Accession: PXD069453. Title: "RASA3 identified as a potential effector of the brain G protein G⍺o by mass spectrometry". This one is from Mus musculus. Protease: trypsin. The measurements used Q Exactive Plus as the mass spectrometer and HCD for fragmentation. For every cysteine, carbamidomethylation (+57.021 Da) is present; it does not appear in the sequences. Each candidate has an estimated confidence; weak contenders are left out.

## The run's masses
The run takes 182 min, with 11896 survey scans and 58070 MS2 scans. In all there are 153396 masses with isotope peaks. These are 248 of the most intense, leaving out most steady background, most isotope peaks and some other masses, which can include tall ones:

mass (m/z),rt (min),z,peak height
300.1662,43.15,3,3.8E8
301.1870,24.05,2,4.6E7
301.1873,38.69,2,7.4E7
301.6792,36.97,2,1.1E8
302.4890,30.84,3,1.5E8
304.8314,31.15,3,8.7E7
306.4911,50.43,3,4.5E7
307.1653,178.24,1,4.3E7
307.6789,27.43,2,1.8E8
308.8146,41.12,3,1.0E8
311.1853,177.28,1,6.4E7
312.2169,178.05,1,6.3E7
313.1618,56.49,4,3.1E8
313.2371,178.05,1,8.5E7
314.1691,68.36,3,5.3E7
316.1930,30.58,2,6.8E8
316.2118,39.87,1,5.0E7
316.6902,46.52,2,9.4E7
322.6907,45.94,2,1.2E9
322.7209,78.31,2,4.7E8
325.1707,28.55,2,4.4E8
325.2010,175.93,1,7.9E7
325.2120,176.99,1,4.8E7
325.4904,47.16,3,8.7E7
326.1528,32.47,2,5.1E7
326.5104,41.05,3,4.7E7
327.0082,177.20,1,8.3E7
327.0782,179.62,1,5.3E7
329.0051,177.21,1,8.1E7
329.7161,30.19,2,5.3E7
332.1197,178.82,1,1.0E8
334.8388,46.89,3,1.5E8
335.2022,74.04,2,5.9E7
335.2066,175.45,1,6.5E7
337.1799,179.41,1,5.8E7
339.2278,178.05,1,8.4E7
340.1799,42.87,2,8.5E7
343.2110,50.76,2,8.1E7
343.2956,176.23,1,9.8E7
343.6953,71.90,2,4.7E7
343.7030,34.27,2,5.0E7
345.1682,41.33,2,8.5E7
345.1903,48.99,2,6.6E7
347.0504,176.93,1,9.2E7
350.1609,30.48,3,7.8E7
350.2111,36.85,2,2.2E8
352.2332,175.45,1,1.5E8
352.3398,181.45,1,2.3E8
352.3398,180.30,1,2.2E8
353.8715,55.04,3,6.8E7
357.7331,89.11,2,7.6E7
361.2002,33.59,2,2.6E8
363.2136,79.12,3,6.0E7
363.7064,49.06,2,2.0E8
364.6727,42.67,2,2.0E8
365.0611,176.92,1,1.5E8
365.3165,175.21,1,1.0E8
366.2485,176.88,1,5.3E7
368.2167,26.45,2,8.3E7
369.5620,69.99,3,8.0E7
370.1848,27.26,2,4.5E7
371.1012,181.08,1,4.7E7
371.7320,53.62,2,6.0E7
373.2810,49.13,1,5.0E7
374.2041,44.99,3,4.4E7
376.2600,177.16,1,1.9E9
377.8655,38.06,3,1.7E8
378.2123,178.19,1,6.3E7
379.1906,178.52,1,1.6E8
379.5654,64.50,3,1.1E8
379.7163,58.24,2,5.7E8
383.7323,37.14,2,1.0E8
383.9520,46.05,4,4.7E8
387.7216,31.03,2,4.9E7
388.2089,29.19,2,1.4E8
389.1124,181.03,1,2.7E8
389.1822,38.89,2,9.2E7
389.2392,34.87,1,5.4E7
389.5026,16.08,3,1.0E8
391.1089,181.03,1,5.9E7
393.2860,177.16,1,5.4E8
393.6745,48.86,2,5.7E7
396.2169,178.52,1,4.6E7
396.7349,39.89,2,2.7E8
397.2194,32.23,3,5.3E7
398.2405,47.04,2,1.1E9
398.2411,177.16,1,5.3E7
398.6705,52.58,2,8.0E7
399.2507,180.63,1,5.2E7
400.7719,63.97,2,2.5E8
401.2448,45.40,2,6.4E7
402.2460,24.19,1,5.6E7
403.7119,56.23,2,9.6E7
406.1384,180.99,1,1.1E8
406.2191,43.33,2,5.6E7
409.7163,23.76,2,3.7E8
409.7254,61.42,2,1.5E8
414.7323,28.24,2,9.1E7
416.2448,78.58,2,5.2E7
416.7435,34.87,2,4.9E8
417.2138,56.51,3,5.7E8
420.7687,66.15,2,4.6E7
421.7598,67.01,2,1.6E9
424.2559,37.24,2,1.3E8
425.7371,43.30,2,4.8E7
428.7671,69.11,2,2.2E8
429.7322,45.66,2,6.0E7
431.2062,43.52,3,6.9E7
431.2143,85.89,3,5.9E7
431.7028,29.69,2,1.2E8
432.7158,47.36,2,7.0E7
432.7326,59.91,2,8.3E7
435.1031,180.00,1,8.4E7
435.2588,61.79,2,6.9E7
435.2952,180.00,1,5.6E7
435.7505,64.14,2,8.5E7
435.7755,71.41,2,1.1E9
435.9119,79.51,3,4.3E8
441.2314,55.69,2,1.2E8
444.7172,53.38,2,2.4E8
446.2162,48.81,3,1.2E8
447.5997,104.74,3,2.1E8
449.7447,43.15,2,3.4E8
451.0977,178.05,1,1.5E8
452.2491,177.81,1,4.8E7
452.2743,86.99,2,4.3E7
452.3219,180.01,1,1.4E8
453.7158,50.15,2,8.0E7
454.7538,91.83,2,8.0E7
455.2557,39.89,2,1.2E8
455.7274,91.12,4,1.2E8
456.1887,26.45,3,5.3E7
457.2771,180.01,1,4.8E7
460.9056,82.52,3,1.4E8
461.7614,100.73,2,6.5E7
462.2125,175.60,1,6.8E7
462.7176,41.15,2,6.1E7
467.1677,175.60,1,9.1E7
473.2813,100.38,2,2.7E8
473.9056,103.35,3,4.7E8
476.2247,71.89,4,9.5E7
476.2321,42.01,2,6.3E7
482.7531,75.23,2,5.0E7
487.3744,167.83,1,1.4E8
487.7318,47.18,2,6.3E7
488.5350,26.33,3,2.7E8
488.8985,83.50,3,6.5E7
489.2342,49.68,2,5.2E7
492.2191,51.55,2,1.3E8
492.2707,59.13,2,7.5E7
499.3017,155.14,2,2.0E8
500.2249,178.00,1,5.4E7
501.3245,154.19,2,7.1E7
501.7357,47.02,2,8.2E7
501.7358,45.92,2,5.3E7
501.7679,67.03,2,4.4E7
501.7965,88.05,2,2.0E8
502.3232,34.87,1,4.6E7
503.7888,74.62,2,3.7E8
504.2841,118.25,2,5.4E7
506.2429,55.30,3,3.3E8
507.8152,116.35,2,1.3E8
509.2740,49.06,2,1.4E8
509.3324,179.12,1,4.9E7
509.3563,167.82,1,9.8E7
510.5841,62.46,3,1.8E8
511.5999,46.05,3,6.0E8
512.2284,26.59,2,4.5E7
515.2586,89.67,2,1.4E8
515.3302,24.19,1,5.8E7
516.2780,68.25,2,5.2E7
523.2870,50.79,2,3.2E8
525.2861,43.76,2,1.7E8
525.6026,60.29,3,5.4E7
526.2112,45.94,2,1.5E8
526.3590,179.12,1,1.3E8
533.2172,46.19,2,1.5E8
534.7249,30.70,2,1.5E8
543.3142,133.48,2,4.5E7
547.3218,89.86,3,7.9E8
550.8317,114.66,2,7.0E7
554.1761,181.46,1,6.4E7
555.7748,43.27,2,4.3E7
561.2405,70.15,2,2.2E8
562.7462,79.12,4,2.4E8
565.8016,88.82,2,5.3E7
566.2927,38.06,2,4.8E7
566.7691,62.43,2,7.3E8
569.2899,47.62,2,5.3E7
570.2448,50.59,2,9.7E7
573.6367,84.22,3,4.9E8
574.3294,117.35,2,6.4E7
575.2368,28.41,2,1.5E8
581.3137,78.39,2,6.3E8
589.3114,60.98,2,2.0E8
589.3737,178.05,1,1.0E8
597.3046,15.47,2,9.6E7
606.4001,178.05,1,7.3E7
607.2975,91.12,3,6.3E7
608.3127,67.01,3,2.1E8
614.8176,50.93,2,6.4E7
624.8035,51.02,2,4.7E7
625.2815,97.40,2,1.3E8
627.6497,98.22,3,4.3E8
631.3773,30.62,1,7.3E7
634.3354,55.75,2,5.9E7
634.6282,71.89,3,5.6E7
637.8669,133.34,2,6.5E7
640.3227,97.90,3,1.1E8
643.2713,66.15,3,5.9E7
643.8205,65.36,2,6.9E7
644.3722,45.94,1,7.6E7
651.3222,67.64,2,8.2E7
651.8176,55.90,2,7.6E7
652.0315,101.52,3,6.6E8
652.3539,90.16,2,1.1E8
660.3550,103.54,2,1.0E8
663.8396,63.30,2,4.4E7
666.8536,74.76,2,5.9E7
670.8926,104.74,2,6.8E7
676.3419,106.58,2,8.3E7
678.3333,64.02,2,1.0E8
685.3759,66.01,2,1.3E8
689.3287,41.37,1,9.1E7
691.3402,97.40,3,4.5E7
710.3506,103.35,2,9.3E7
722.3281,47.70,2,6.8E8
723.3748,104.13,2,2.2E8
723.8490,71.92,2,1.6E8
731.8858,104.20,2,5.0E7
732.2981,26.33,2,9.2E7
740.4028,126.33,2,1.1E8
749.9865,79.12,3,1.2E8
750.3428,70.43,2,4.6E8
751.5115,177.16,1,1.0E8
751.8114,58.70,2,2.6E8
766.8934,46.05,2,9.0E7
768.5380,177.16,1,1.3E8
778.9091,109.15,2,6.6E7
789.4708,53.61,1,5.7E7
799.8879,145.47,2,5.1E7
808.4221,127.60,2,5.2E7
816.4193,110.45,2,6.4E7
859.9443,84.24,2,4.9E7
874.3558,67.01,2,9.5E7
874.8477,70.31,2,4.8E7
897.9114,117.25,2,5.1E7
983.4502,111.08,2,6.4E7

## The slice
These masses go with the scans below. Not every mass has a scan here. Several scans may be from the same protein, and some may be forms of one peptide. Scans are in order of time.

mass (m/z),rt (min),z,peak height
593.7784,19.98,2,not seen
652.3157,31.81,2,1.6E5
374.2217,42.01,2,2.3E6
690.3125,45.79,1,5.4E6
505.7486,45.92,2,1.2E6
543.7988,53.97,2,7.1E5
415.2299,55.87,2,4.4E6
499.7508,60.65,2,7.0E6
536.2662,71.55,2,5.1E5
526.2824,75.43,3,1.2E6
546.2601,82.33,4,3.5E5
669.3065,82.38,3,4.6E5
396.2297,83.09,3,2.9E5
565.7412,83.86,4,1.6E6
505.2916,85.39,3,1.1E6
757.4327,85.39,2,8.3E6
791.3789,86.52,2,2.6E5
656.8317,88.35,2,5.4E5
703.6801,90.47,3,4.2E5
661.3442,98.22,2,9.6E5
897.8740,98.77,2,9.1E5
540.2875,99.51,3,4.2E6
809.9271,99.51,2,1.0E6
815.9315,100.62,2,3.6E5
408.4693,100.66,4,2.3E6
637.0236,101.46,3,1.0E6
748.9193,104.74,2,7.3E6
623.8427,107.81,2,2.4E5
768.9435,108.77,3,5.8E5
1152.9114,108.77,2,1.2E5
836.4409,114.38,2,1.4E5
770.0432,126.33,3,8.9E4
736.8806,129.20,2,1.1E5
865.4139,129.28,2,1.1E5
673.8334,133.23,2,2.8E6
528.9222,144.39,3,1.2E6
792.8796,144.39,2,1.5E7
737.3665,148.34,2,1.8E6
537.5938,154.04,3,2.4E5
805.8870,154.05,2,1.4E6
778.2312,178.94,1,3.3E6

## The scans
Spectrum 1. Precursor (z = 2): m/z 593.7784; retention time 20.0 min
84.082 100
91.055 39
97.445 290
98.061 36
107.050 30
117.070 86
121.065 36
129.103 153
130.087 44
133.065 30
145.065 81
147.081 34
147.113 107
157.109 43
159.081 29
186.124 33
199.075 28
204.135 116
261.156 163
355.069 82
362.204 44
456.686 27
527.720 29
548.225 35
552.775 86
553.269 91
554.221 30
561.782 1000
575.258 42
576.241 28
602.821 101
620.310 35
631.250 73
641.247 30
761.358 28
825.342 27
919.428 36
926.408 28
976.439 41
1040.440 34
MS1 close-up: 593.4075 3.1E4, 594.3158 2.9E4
ID: RPSSM(ox)YSTGGK, 99%
Identified fragments:
561.782  parent-CH4SO++
261.156  y3
129.103  y1-H2O
204.135  y2
147.113  y1
84.082  immonium K-NH3
130.087  y1-NH3
362.204  y4
575.258  b5
919.428  b9-CH4SO
1040.440  b10
186.124  y2-H2O
761.358  b7-CH4SO
926.408  b8
825.342  b7

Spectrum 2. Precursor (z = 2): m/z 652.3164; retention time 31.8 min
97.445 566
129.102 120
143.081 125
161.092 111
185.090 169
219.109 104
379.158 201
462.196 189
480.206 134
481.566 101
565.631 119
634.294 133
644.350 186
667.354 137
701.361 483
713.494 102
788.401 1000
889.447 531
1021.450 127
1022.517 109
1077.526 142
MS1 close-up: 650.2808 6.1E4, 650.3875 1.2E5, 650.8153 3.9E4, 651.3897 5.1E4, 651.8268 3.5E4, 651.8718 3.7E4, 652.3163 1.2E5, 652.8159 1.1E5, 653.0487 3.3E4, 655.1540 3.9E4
ID: EPSTTSGGGQLNR, 90%
Identified fragments:
788.401  y8
889.447  y9
701.361  y7
644.350  y6
185.090  int. PS
1077.526  y11

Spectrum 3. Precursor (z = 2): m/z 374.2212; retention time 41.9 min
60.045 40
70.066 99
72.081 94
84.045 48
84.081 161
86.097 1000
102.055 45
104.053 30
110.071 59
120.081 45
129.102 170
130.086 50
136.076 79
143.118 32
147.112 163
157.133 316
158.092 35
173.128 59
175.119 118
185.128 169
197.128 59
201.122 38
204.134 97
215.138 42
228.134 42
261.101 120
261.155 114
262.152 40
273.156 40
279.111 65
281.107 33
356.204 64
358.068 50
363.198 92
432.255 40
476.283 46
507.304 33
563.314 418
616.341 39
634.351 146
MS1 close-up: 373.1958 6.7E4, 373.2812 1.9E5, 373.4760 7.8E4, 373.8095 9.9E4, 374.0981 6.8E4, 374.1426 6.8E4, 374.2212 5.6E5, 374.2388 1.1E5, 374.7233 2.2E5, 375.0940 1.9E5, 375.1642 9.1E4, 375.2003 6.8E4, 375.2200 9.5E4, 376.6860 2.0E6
ID: LASLTSR, 99%
Identified fragments:
86.097  immonium L/I
563.314  y5
157.133  a2
185.128  b2
634.351  y6
175.119  y1
363.198  y3
197.128  int. LT-H2O
173.128  int. SL-CO
476.283  y4
215.138  int. LT
273.156  y5-H2O++
262.152  y2
60.045  immonium S
616.341  y6-H2O
201.122  int. SL
158.092  y1-NH3

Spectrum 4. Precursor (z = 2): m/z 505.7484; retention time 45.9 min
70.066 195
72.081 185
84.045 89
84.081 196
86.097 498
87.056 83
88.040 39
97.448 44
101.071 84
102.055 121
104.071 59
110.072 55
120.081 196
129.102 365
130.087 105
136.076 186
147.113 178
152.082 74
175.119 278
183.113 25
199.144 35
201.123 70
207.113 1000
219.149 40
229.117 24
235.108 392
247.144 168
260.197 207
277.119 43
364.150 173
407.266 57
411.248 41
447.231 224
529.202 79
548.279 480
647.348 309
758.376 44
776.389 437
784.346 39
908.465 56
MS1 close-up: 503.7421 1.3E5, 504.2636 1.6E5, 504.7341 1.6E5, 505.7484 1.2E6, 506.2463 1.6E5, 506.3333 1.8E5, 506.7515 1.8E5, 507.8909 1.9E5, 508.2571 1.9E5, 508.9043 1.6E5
ID: SFEVTGSQR, 99%
Identified fragments:
207.113  a2
548.279  y5
776.389  y7
235.108  b2
647.348  y6
175.119  y1
447.231  y4
120.081  immonium F
72.081  immonium V
364.150  b3
102.055  immonium E
84.045  immonium E-H2O
101.071  immonium Q
201.123  int. VT
758.376  y7-H2O
277.119  int. FE
183.113  int. VT-H2O
229.117  int. EV

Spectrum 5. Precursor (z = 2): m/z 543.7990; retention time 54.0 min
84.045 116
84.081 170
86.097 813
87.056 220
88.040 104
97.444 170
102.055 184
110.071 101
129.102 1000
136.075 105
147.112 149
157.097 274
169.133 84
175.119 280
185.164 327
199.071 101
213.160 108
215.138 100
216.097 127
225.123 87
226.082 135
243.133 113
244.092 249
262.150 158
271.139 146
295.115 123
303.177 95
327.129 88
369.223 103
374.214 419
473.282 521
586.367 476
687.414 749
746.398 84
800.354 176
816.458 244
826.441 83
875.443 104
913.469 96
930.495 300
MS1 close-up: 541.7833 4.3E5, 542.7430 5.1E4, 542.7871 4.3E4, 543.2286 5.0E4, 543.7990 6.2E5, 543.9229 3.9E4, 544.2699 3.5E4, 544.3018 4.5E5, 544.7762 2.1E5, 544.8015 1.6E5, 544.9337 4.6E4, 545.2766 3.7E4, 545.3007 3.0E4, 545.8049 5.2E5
ID: GVNETLVAQR, 99%
Identified fragments:
129.102  a2
86.097  immonium L/I
687.414  y6
473.282  y4
586.367  y5
374.214  y3
185.164  int. LV-CO
930.495  y8
175.119  y1
157.097  b2
244.092  int. NE
816.458  y7
87.056  immonium N
102.055  immonium E
271.139  b3
226.082  int. NE-H2O
216.097  int. NE-CO
84.045  immonium E-H2O
213.160  int. LV
215.138  int. TL
913.469  y8-NH3
303.177  y2

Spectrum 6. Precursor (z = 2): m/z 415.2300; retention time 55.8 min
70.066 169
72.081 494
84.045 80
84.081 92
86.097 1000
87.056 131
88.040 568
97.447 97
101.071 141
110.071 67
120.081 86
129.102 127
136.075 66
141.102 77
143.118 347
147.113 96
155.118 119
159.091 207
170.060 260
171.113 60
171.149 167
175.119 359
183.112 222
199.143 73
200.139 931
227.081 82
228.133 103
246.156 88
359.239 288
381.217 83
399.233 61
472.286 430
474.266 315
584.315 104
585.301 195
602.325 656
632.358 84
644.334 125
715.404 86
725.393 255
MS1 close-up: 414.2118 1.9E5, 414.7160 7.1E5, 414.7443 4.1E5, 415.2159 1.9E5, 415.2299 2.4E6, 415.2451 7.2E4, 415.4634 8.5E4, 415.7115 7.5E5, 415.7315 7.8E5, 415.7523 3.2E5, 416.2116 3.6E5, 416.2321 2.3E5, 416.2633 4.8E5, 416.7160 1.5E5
ID: NLQDLAR, 99%
Identified fragments:
86.097  immonium L/I
200.139  a2
602.325  y5
88.040  immonium D
175.119  y1
474.266  y4
359.239  y3
585.301  y5-NH3
101.071  immonium Q
87.056  a1
228.133  b2
246.156  y2
715.404  y6
84.045  immonium Q-NH3

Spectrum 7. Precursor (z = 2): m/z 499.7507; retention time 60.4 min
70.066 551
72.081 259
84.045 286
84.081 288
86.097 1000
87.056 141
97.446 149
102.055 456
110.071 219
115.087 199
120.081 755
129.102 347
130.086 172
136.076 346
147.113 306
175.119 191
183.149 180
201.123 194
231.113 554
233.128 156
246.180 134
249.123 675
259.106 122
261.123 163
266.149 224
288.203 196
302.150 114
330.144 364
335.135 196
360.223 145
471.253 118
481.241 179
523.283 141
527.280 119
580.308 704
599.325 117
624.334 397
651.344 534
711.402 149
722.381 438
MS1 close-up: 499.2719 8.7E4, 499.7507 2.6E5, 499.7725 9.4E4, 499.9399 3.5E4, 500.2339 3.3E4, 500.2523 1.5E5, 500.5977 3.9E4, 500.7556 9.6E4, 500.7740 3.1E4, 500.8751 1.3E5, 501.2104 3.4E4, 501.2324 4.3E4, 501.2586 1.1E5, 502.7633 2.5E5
ID: EFAAGYNVK, 99%
Identified fragments:
120.081  immonium F
580.308  y5
249.123  a2
651.344  y6
102.055  a1
722.381  y7
330.144  b3-H2O
129.102  y1-H2O
136.076  immonium Y
147.113  y1
84.081  immonium K-NH3
84.045  immonium E-H2O
72.081  immonium V
335.135  int. GYN
130.086  y1-NH3
360.223  y3
87.056  immonium N
523.283  y4
246.180  y2
259.106  b2-H2O

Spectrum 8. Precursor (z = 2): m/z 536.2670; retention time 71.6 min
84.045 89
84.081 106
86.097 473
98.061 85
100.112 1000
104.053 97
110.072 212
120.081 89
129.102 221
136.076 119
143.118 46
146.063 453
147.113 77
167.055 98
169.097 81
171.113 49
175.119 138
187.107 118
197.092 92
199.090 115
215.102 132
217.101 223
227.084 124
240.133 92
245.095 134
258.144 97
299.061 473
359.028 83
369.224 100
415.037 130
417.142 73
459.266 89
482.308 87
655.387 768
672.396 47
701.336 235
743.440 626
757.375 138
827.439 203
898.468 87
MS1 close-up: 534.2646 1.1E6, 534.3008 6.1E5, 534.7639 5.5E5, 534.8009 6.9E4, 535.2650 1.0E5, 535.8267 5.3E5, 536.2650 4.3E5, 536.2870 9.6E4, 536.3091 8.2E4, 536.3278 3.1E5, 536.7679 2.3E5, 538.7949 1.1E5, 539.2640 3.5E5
ID: (+26)-M(ox)AGDPVANVR, 85%; else none of these, 15%
Identified fragments:
655.387  y6
146.063  a1
217.101  a2
827.439  y8
175.119  y1
245.095  b2
227.084  b2-H2O
104.053  immonium M
459.266  y4
898.468  y9
417.142  b4

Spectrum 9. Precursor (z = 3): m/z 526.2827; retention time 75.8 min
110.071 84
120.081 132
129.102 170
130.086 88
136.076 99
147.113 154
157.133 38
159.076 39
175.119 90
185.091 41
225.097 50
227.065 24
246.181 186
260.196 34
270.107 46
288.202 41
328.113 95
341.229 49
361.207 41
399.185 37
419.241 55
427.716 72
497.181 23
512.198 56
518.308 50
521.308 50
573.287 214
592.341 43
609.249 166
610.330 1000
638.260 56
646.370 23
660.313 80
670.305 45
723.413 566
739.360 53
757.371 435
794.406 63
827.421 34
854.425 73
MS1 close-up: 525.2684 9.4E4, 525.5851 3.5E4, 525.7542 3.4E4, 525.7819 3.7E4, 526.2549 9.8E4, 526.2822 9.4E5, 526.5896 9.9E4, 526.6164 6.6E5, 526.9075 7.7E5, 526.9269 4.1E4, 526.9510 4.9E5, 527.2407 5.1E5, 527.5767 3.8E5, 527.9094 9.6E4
ID: ALRPGDLPPSPDDVK, 99%
Identified fragments:
610.330  b6
723.413  b7
757.371  y7
573.287  y5
246.181  y2
129.102  y1-H2O
609.249  int. PPSPDD
147.113  y1
328.113  int. PDD
130.086  y1-NH3
660.313  y6
854.425  y8
427.716  y8++
512.198  int. PSPDD
739.360  y7-H2O
341.229  b3
270.107  int. PGD
361.207  y3
185.091  int. PS
157.133  a2

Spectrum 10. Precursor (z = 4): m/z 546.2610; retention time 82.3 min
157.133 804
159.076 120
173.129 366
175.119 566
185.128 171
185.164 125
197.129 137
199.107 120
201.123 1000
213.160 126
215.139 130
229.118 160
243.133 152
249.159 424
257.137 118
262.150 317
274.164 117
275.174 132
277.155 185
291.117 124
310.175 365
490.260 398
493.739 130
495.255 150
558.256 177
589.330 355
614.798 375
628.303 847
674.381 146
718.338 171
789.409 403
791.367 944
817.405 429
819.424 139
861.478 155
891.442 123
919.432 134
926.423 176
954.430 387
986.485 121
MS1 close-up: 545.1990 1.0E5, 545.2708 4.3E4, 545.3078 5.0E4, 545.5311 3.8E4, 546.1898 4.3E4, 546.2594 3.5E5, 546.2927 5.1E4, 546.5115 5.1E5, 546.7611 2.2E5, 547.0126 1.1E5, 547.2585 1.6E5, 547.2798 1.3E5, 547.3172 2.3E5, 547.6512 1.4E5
ID: AIDRGDYYLEGYRDNAYK, 90%
Identified fragments:
791.367  b7
628.303  b6
157.133  a2
954.430  b8
614.798  y10++
310.175  y2
558.256  y9++
185.128  b2
495.255  y4
493.739  y8++

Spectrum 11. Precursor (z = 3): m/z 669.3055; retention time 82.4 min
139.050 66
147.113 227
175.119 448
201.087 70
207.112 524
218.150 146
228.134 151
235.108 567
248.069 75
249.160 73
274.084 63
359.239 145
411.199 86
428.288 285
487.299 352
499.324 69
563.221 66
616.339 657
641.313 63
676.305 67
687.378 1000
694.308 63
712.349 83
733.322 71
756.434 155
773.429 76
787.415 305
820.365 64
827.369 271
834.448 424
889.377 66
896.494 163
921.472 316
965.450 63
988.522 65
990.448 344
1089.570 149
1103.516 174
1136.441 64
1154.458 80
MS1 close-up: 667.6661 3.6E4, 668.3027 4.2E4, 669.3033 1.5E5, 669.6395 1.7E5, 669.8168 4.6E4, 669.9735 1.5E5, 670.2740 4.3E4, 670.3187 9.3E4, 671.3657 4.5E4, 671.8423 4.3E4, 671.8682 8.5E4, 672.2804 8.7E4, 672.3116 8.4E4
ID: Q(deam)GQEHIGSSCSFAEQALR, 70%; else QGQ(deam)EHIGSSCSFAEQALR, 20%; else none of these, 10%
Identified fragments for the leading candidate:
687.378  y6
616.339  y5
235.108  int. SF
207.112  int. SF-CO
175.119  y1
834.448  y7
487.299  y4
921.472  y8
359.239  y3
1154.458  b11-H2O
248.069  int. SC
733.322  b7-H2O
201.087  int. AE
676.305  b6-H2O
563.221  b5-H2O
820.365  b8-H2O
694.308  b6

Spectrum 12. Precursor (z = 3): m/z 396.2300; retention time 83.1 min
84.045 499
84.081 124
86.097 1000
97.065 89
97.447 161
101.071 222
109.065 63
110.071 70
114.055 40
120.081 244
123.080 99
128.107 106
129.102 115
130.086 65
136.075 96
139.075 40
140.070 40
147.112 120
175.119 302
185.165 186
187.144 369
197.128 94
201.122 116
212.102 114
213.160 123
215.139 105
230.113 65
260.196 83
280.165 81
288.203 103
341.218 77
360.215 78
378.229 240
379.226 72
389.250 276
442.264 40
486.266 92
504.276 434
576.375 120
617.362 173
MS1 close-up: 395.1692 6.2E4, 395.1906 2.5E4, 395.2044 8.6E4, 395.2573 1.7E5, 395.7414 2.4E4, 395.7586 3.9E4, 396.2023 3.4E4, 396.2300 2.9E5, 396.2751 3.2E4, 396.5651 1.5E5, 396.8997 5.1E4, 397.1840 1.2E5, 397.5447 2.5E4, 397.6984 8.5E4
ID: VLQTQLDTLR, 99%
Identified fragments:
86.097  immonium L/I
84.045  immonium Q-NH3
504.276  y4
187.144  int. TL-CO
175.119  y1
389.250  y3
101.071  immonium Q
185.165  a2
617.362  y5
213.160  b2
212.102  int. QT-H2O
215.139  int. TL
288.203  y2
197.128  int. TL-H2O
486.266  y4-H2O
341.218  b3
230.113  int. QT
442.264  b4

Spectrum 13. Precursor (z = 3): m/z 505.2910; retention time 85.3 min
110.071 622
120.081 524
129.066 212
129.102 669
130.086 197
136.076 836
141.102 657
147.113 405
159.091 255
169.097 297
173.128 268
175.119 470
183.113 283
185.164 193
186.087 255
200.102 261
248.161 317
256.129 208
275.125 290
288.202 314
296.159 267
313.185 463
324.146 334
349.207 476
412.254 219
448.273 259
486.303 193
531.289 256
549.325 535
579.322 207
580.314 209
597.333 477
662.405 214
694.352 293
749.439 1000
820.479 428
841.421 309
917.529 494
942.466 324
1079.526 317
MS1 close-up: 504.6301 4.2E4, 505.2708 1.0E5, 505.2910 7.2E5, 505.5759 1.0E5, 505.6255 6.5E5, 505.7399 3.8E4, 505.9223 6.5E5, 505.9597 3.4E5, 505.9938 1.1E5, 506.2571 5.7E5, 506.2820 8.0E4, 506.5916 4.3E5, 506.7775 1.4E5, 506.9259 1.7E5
ID: QALVGQPASLTVTTK, 99%
Identified fragments:
749.439  y7
129.102  y1-H2O
141.102  int. PA-CO
549.325  y5
917.529  y9
597.333  b6
349.207  y3
313.185  b3
820.479  y8
147.113  y1
248.161  y2
169.097  int. PA
296.159  b3-NH3
200.102  b2
448.273  y4
186.087  int. GQ
412.254  b4
662.405  y6
580.314  b6-NH3
256.129  int. PAS
579.322  b6-H2O
130.086  y1-NH3

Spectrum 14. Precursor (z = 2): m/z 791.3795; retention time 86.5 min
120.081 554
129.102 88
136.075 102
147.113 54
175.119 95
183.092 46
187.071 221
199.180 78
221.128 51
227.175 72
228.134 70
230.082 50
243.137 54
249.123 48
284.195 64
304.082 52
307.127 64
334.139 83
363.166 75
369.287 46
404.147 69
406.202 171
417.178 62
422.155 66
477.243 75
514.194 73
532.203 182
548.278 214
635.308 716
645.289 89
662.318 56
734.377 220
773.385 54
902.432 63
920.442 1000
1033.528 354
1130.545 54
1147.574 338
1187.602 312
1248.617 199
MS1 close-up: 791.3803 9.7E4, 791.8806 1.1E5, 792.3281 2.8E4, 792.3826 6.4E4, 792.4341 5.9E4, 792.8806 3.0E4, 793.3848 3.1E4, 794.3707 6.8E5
ID: GEFTNLQ(deam)GVSAASSGR, 98%
Identified fragments:
920.442  y10
635.308  y7
120.081  immonium F
1033.528  y11
1147.574  y12
187.071  b2
734.377  y8
548.278  y6
1248.617  y13
532.203  b5-NH3
406.202  y4
175.119  y1
645.289  b6-NH3
334.139  b3
363.166  int. FTN
477.243  y5
228.134  int. NL
902.432  y10-H2O
417.178  b4-H2O
662.318  b6
773.385  y9-H2O
1130.545  y12-NH3
221.128  int. FT-CO
249.123  int. FT

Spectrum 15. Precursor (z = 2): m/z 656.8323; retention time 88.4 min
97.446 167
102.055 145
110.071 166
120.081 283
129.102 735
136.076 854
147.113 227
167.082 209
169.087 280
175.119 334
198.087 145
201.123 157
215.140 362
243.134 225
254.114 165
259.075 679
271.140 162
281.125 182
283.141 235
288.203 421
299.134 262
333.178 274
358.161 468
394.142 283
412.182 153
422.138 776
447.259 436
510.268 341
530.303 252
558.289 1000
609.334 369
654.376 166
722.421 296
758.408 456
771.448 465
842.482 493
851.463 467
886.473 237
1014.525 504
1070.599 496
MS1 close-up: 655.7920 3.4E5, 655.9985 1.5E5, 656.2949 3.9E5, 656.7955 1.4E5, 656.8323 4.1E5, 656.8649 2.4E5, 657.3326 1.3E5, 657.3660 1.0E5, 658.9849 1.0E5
ID: (+26)-NGTYELVYTAR, 80%; else none of these, 20%
Identified fragments:
558.289  y9++
136.076  immonium Y
1014.525  y8
851.463  y7
609.334  y5
510.268  y4
175.119  y1
722.421  y6
299.134  b3
281.125  b3-H2O
271.140  a3
198.087  b2
102.055  immonium E

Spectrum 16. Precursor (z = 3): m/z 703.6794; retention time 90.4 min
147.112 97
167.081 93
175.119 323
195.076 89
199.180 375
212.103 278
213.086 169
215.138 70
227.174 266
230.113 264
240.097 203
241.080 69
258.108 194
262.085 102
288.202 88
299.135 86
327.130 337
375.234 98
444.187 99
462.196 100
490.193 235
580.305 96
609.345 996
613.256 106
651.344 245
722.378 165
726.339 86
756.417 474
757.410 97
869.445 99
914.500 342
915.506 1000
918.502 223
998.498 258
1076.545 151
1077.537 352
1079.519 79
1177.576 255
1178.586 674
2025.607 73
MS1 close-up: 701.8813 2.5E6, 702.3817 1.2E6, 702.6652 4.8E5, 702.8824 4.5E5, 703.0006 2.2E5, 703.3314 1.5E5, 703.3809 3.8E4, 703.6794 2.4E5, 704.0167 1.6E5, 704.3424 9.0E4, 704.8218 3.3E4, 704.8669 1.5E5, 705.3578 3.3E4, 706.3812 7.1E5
Against scan 7, this peptide measures about 1110.53 Da heavier. Shared peaks include that scan's y1, y5, y6 and y7.
ID: QEPGSNQEIKEFAAGYNVK, 90%
Identified fragments:
230.113  a2
998.498  y9
651.344  y6
240.097  b2-H2O
258.108  b2
722.378  y7
613.256  b6
869.445  y8
147.112  y1
580.305  y5
241.080  b2-NH3

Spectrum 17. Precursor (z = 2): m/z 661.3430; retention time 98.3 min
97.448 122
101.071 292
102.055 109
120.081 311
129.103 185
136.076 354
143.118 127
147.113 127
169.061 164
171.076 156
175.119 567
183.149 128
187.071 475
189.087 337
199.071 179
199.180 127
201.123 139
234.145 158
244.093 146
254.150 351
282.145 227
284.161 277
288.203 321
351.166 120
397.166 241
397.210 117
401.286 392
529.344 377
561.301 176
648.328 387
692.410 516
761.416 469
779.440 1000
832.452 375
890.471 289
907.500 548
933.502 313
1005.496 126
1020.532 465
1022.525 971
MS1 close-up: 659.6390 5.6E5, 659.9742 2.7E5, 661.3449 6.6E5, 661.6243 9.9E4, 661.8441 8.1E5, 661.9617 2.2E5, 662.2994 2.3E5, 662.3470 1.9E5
ID: EGIDQSYQLLR, 99%
Identified fragments:
779.440  y6
1022.525  y8
175.119  y1
907.500  y7
692.410  y5
187.071  b2
401.286  y3
529.344  y4
136.076  immonium Y
288.203  y2
101.071  immonium Q
890.471  y7-NH3
282.145  b3-H2O
169.061  b2-H2O
244.093  int. DQ
1005.496  y8-NH3
102.055  a1

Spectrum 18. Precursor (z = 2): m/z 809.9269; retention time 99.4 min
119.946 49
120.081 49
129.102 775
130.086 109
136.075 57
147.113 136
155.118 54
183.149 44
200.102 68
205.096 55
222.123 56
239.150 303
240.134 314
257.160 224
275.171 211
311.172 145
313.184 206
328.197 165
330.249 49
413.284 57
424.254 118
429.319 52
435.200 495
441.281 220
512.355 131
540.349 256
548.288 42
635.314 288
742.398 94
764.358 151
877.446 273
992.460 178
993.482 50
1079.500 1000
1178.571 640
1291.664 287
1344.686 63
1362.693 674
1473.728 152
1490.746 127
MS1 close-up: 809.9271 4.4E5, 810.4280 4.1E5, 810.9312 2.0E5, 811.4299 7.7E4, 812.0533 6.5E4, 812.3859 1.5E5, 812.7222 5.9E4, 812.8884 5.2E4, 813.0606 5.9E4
ID: KQALVSDLESICGAK, 99%
Identified fragments:
1079.500  y10
129.102  y1-H2O
1362.693  y13
1178.571  y11
435.200  y4
240.134  b2-NH3
239.150  b2-H2O
635.314  y6
1291.664  y12
877.446  y8
540.349  b5
257.160  b2
441.281  b4
275.171  y3
313.184  int. QAL
992.460  y9
328.197  b3
1473.728  y14-NH3
764.358  y7
311.172  b3-NH3
147.113  y1
512.355  a5
1490.746  y14
424.254  b4-NH3
130.086  y1-NH3
742.398  b7
200.102  int. QA
1344.686  b12
413.284  a4
548.288  y5

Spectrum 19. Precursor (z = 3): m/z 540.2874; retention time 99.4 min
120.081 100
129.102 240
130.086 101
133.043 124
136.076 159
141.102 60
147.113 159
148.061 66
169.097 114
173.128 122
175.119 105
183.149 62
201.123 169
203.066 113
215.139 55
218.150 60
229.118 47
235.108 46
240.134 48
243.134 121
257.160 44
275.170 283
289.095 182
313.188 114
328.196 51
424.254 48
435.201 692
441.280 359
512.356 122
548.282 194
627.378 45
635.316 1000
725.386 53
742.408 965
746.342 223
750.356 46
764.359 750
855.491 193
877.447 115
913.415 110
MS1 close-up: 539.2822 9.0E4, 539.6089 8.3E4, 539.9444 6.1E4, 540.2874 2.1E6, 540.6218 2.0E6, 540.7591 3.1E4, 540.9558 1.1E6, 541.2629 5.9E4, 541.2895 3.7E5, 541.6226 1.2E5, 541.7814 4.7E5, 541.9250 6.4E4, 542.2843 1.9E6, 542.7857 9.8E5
The same neutral mass as scan 18, at another charge and at about the same time. The peaks in common include scan 18's b7, y1, y3, y4, y5, y6, y7 and y8.
ID: KQALVSDLESICGAK, 99%
Identified fragments:
635.316  y6
742.408  b7
764.359  y7
435.201  y4
441.280  b4
275.170  y3
129.102  y1-H2O
746.342  y7-H2O
548.282  y5
855.491  b8
289.095  int. CGA
201.123  y2-NH3
147.113  y1
133.043  immonium C(cam)
243.134  int. LE
877.447  y8
313.188  int. QAL
203.066  int. SD
130.086  y1-NH3
120.081  b2-H2O++
218.150  y2
215.139  int. LE-CO
725.386  b7-NH3
328.196  b3
424.254  b4-NH3
240.134  b2-NH3
229.118  int. DL
627.378  b6
257.160  b2

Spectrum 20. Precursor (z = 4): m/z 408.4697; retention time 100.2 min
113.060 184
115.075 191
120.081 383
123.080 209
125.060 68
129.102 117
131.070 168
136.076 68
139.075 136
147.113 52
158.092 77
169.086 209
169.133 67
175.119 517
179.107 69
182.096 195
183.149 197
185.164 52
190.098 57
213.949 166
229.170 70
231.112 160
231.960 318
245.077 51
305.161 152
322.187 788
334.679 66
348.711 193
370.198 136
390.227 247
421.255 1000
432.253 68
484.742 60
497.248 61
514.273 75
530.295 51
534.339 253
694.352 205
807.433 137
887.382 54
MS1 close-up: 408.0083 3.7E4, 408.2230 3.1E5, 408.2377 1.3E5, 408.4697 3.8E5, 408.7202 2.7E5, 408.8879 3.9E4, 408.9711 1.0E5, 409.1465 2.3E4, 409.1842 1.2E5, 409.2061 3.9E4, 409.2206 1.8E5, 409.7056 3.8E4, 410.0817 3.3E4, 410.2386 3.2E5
ID: RKDNPIEDELVFR, 99%
Identified fragments:
421.255  y3
322.187  y2
175.119  y1
120.081  immonium F
534.339  y4
305.161  y2-NH3
158.092  y1-NH3
514.273  b4
497.248  b4-NH3
484.742  b8++
245.077  int. ED

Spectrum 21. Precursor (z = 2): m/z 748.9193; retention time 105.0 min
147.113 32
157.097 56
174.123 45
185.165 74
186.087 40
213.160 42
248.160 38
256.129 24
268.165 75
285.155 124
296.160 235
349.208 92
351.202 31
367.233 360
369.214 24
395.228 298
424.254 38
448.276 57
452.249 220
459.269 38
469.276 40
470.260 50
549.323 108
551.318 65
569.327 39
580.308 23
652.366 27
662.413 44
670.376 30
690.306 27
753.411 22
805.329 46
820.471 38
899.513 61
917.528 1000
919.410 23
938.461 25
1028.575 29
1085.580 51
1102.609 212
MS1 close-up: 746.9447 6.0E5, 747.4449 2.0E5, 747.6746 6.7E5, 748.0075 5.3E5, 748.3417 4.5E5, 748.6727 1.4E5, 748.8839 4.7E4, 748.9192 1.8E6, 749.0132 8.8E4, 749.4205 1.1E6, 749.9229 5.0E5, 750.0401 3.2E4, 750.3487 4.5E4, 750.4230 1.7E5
Compared with scan 13, this peptide measures about 17.03 Da lighter. Shared peaks include scan 13's y1, y2, y3, y4, y5, y6, y8 and y9. Moved by the same mass: that scan's b3 to 296.160, b4 to 395.228, b6 to 580.308.
ID: (pyro)-QALVGQPASLTVTTK, 99%
Identified fragments:
917.528  y9
367.233  a4
395.228  b4
296.160  b3
452.249  b5
1102.609  y11
285.155  int. VGQ
549.323  y5
349.208  y3
268.165  a3
185.165  int. LV-CO
899.513  y9-H2O
448.276  y4
157.097  int. VG
1085.580  y11-NH3
470.260  int. PASLT
662.413  y6
213.160  int. LV
186.087  int. GQ
569.327  int. PASLTV
248.160  y2
820.471  y8
459.269  y9++
424.254  a5
147.113  y1
256.129  int. PAS
369.214  int. PASL
580.308  b6

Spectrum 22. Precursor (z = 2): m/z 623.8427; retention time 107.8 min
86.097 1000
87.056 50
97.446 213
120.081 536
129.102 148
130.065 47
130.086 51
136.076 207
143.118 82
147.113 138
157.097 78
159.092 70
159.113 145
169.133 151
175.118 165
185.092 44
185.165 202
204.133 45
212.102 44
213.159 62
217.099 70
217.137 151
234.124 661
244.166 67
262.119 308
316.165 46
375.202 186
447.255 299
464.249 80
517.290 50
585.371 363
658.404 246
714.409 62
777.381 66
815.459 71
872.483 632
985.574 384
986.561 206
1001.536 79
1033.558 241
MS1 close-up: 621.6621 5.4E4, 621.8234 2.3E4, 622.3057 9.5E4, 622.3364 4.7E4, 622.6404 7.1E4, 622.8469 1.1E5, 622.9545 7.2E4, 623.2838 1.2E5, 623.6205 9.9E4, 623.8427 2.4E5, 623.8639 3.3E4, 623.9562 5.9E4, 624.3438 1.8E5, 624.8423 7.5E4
ID: NFLGTEPIISR, 99%
Identified fragments:
86.097  immonium L/I
234.124  a2
872.483  y8
120.081  immonium F
985.574  y9
585.371  y5
262.119  b2
375.202  b3
175.118  y1
815.459  y7
714.409  y6
87.056  a1

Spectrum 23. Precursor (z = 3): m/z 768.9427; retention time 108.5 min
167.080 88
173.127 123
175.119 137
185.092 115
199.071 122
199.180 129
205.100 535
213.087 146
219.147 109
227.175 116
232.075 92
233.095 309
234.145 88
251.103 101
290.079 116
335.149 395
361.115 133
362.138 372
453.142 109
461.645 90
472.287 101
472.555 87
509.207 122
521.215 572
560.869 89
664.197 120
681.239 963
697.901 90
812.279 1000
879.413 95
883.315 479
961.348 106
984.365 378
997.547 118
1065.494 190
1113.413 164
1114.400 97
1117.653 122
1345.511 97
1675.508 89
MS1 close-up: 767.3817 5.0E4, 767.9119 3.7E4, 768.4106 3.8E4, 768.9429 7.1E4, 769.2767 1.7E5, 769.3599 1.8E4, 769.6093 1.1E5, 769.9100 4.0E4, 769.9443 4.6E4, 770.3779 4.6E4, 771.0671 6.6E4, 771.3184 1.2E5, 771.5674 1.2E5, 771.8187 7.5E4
ID: TMEFYCEACETAMCGECR, 99%
Identified fragments:
812.279  y6
681.239  y5
521.215  y4
205.100  a2
883.315  y7
335.149  y2
984.365  y8
362.138  b3
233.095  b2
1113.413  y9
175.119  y1
361.115  int. CEA
509.207  b4
290.079  int. CE
453.142  int. YCE
961.348  b7
232.075  int. AC

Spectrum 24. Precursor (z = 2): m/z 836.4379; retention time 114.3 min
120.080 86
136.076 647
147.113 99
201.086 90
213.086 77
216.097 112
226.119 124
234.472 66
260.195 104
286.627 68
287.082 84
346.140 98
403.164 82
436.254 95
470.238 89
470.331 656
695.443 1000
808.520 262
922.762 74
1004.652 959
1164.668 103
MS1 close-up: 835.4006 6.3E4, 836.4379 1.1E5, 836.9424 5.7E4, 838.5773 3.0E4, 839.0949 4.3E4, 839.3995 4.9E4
ID: EAYGSCPVLPQPILK, 90%
Identified fragments:
695.443  y6
1004.652  y9
470.331  y4
136.076  immonium Y
808.520  y7
226.119  int. PQ
260.195  y2
1164.668  y10
147.113  y1
346.140  b3-H2O
436.254  int. LPQP
201.086  b2
470.238  int. CPVL
403.164  b4-H2O

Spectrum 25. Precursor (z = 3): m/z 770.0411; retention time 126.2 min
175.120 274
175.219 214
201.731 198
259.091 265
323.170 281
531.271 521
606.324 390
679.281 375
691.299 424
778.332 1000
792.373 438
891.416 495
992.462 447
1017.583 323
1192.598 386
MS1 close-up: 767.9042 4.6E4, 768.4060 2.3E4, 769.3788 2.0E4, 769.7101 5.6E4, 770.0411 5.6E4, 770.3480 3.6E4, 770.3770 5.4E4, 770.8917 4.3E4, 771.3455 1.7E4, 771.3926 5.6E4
ID: CLQNYIPPQSLTLSCPVCR as its M+2 isotope, 98%
Identified fragments:
778.332  y6
531.271  y4
891.416  y7
992.462  y8
792.373  b6
691.299  y5
1192.598  y10
679.281  b5
323.170  int. PPQ
175.120  y1

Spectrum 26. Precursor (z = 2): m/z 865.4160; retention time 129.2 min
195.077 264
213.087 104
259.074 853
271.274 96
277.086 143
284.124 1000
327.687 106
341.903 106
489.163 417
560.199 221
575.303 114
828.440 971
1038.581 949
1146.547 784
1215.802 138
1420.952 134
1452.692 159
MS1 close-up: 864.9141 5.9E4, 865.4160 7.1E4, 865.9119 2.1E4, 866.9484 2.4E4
ID: no confident match

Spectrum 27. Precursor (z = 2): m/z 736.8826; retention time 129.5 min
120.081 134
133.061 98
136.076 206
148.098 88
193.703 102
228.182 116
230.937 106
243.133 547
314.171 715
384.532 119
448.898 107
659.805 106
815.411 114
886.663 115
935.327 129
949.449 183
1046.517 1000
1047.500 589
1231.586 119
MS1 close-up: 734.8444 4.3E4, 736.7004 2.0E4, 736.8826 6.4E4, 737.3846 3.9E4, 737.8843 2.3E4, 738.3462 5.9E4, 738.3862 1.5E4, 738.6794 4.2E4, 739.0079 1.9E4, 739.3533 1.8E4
ID: IEALPPELFQCR, 90%
Identified fragments:
1046.517  y8
314.171  b3
243.133  b2
949.449  y7
120.081  immonium F

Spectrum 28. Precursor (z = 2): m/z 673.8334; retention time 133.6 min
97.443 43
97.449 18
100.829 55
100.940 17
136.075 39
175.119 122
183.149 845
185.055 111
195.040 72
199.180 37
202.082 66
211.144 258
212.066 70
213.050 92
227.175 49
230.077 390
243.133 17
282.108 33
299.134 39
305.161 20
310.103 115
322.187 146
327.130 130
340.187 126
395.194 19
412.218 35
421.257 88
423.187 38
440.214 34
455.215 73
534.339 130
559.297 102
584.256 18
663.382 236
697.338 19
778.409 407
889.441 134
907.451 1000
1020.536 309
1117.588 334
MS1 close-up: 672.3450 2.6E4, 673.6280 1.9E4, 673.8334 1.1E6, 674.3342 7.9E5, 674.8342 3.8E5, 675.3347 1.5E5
Against scan 20, the neutral mass is about 284.20 Da lighter. Recurring here: scan 20's y1, y2, y3 and y4. Moved by the same mass: that scan's b4 to 230.077 (b2 here).
ID: DNPIEDELVFR, 99%
Identified fragments:
907.451  y7
183.149  int. PI-CO
778.409  y6
230.077  b2
1117.588  y9
1020.536  y8
211.144  int. PI
663.382  y5
322.187  y2
889.441  y7-H2O
534.339  y4
327.130  b3
340.187  int. PIE
175.119  y1
310.103  b3-NH3
559.297  y9++
213.050  b2-NH3
421.257  y3
455.215  int. PIED
212.066  b2-H2O
202.082  a2
299.134  a3
423.187  b4-NH3
412.218  a4
440.214  b4
305.161  y2-NH3
697.338  int. PIEDEL
584.256  int. PIEDE
243.133  int. IE

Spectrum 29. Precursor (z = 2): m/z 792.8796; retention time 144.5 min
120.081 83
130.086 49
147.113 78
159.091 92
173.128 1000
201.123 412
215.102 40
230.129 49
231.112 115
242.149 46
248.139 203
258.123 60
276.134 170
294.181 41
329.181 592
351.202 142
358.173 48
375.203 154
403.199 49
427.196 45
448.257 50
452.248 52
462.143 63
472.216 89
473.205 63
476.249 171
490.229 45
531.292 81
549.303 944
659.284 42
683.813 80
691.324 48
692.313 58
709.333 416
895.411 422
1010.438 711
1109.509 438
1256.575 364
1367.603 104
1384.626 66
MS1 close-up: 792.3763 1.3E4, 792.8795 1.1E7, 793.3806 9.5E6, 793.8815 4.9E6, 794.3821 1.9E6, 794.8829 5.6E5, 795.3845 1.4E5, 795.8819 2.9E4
ID: SIQFVDWCPTGFK, 99%
Identified fragments:
173.128  a2
549.303  y5
1010.438  y8
329.181  b3
1109.509  y9
895.411  y7
709.333  y6
201.123  b2
1256.575  y10
248.139  int. QF-CO
476.249  b4
276.134  int. QF
375.203  int. QFV
351.202  y3
1367.603  y11-NH3
159.091  immonium W
120.081  immonium F
531.292  y5-H2O
683.813  y11-H2O++
147.113  y1
1384.626  y11
462.143  int. DWC
692.313  y6-NH3
452.248  y4
448.257  a4
130.086  y1-NH3
403.199  int. PTGF
691.324  y6-H2O
242.149  int. IQ
490.229  int. QFVD
294.181  y2
215.102  int. VD

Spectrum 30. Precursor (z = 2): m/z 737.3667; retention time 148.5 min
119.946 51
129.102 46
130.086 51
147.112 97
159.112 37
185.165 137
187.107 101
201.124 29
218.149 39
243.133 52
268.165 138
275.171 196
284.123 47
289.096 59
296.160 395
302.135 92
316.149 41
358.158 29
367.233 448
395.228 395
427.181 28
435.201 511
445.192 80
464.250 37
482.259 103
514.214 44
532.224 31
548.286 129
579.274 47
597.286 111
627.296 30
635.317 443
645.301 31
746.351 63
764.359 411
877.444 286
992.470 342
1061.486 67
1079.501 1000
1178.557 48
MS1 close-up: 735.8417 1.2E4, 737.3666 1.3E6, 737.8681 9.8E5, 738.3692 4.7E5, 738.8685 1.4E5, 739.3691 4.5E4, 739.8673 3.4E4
Compared with scan 18, this peptide measures about 145.12 Da lighter. Recurring here: scan 18's y3, y4, y5, y6, y7, y8, y9 and y10. Shifted by that mass: scan 18's b4 to 296.160 (b3 here), b5 to 395.228 (b4 here), b7 to 597.286 (b6 here).
ID: (pyro)-QALVSDLESICGAK, 99%
Identified fragments:
1079.501  y10
435.201  y4
367.233  a4
635.317  y6
764.359  y7
296.160  b3
395.228  b4
992.470  y9
877.444  y8
275.171  y3
268.165  a3
548.286  y5
597.286  b6
482.259  b5
187.107  int. VS
147.112  y1
302.135  int. VSD
445.192  int. SDLE
1061.486  y10-H2O
746.351  y7-H2O
289.096  int. CGA
243.133  int. LE
130.086  y1-NH3
284.123  int. VSD-H2O
579.274  b6-H2O
129.102  y1-H2O
316.149  int. SDL
218.149  y2
464.250  b5-H2O
159.112  int. VS-CO
201.124  y2-NH3
358.158  int. DLE

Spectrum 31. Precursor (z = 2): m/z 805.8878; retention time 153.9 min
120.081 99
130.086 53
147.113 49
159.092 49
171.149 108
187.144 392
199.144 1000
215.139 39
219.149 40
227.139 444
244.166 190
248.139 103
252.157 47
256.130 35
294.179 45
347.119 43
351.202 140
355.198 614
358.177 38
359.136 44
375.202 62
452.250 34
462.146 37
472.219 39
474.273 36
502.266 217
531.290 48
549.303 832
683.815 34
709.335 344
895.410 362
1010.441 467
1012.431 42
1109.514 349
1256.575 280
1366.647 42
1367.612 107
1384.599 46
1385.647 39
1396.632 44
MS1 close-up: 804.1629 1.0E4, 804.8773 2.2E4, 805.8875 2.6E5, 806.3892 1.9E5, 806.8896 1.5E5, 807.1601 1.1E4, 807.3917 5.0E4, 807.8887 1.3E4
Against scan 29, the neutral mass is about 26.02 Da heavier. Shared peaks include that scan's y3, y4, y5, y6, y7, y8, y9 and y10. Moved by the same mass: scan 29's b2 to 227.139, b3 to 355.198, b4 to 502.266.
ID: (+26)-SIQFVDWCPTGFK, 85%; else none of these, 15%
Identified fragments:
199.144  a2
549.303  y5
355.198  b3
1010.441  y8
227.139  b2
895.410  y7
1109.514  y9
709.335  y6
1256.575  y10
502.266  b4
351.202  y3
1367.612  y11-NH3
120.081  immonium F
375.202  int. QFV
130.086  y1-NH3
159.092  immonium W
147.113  y1
531.290  y5-H2O
294.179  y2
359.136  int. CPT
347.119  int. WC
462.146  int. DWC
474.273  a4
256.130  int. PTG
683.815  y11-H2O++
452.250  y4

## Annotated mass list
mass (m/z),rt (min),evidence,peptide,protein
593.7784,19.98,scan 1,RPSSM(ox)YSTGGK,Trim3
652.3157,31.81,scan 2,EPSTTSGGGQLNR,Relch
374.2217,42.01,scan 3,LASLTSR,Mfn2 (or a close relative)
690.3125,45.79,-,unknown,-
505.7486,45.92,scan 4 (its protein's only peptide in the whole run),SFEVTGSQR,Ryr2 (rests on one peptide)
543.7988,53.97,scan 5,GVNETLVAQR,Relch
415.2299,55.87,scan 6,NLQDLAR,Pcmtd1
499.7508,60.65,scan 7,EFAAGYNVK,Gpx4
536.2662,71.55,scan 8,(+26)-M(ox)AGDPVANVR,Ppp2r1a
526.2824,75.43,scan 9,ALRPGDLPPSPDDVK,Trim3
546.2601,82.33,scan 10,AIDRGDYYLEGYRDNAYK,Pcmtd1
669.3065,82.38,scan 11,Q(deam)GQEHIGSSCSFAEQALR (site uncertain),Trim3
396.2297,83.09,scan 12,VLQTQLDTLR,Trim3
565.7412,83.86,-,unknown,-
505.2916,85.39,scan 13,QALVGQPASLTVTTK,Trim3
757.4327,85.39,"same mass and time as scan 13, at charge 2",QALVGQPASLTVTTK,Trim3
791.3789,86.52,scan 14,GEFTNLQ(deam)GVSAASSGR,Trim3
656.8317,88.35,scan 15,(+26)-NGTYELVYTAR (uncertain),"Trim3, if the peptide is right"
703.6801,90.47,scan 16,QEPGSNQEIKEFAAGYNVK,Gpx4
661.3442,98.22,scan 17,EGIDQSYQLLR,Fbxo21
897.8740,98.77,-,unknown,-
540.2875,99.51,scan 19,KQALVSDLESICGAK,Trim3
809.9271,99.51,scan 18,KQALVSDLESICGAK,Trim3
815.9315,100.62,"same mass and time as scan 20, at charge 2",RKDNPIEDELVFR,Trim3
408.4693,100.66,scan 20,RKDNPIEDELVFR,Trim3
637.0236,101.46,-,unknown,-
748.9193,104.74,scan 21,(pyro)-QALVGQPASLTVTTK,Trim3
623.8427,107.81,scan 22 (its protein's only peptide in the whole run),NFLGTEPIISR,Sema4f (rests on one peptide)
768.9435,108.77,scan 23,TMEFYCEACETAMCGECR,Trim3
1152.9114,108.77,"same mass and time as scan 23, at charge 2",TMEFYCEACETAMCGECR,Trim3
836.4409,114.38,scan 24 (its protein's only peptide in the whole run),EAYGSCPVLPQPILK,Araf (rests on one peptide)
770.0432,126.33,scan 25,CLQNYIPPQSLTLSCPVCR as its M+2 isotope,Trim3
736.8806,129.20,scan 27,IEALPPELFQCR,Lrrc8a
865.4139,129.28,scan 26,unknown,-
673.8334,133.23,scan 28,DNPIEDELVFR,Trim3
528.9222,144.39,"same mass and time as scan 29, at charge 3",SIQFVDWCPTGFK,Tuba1b (or a close relative)
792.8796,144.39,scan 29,SIQFVDWCPTGFK,Tuba1b (or a close relative)
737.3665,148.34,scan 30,(pyro)-QALVSDLESICGAK,Trim3
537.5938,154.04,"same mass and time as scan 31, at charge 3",(+26)-SIQFVDWCPTGFK,Tuba1b (or a close relative)
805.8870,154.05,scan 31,(+26)-SIQFVDWCPTGFK,Tuba1b (or a close relative)
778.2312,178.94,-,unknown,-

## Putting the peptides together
- Scans 1, 9, 11, 12, 13, 14, 18, 19, 20, 21, 23, 25, 28 and 30: 12 peptides of Tripartite motif-containing protein 3 (Trim3, Q9R1R2). These scans cover residues 45-63, 122-139, 216-230, 233-260, 334-348, 418-432, 452-475 and 484-499 of its 744 residues. Scan 15 may belong here too.
- Scans 2 and 5: 2 peptides of RAB11-binding protein RELCH (Relch, Q148V7). These scans cover residues 165-177 and 994-1003 of its 1216 residues.
- Scans 6 and 10: 2 peptides of Protein-L-isoaspartate O-methyltransferase domain-containing protein 1 (Pcmtd1, P59913). These scans cover residues 35-52 and 242-248 of its 357 residues.
- Scans 7 and 16: 2 peptides of Phospholipid hydroperoxide glutathione peroxidase GPX4 (Gpx4, O70325). These scans cover residues 108-126 of its 197 residues.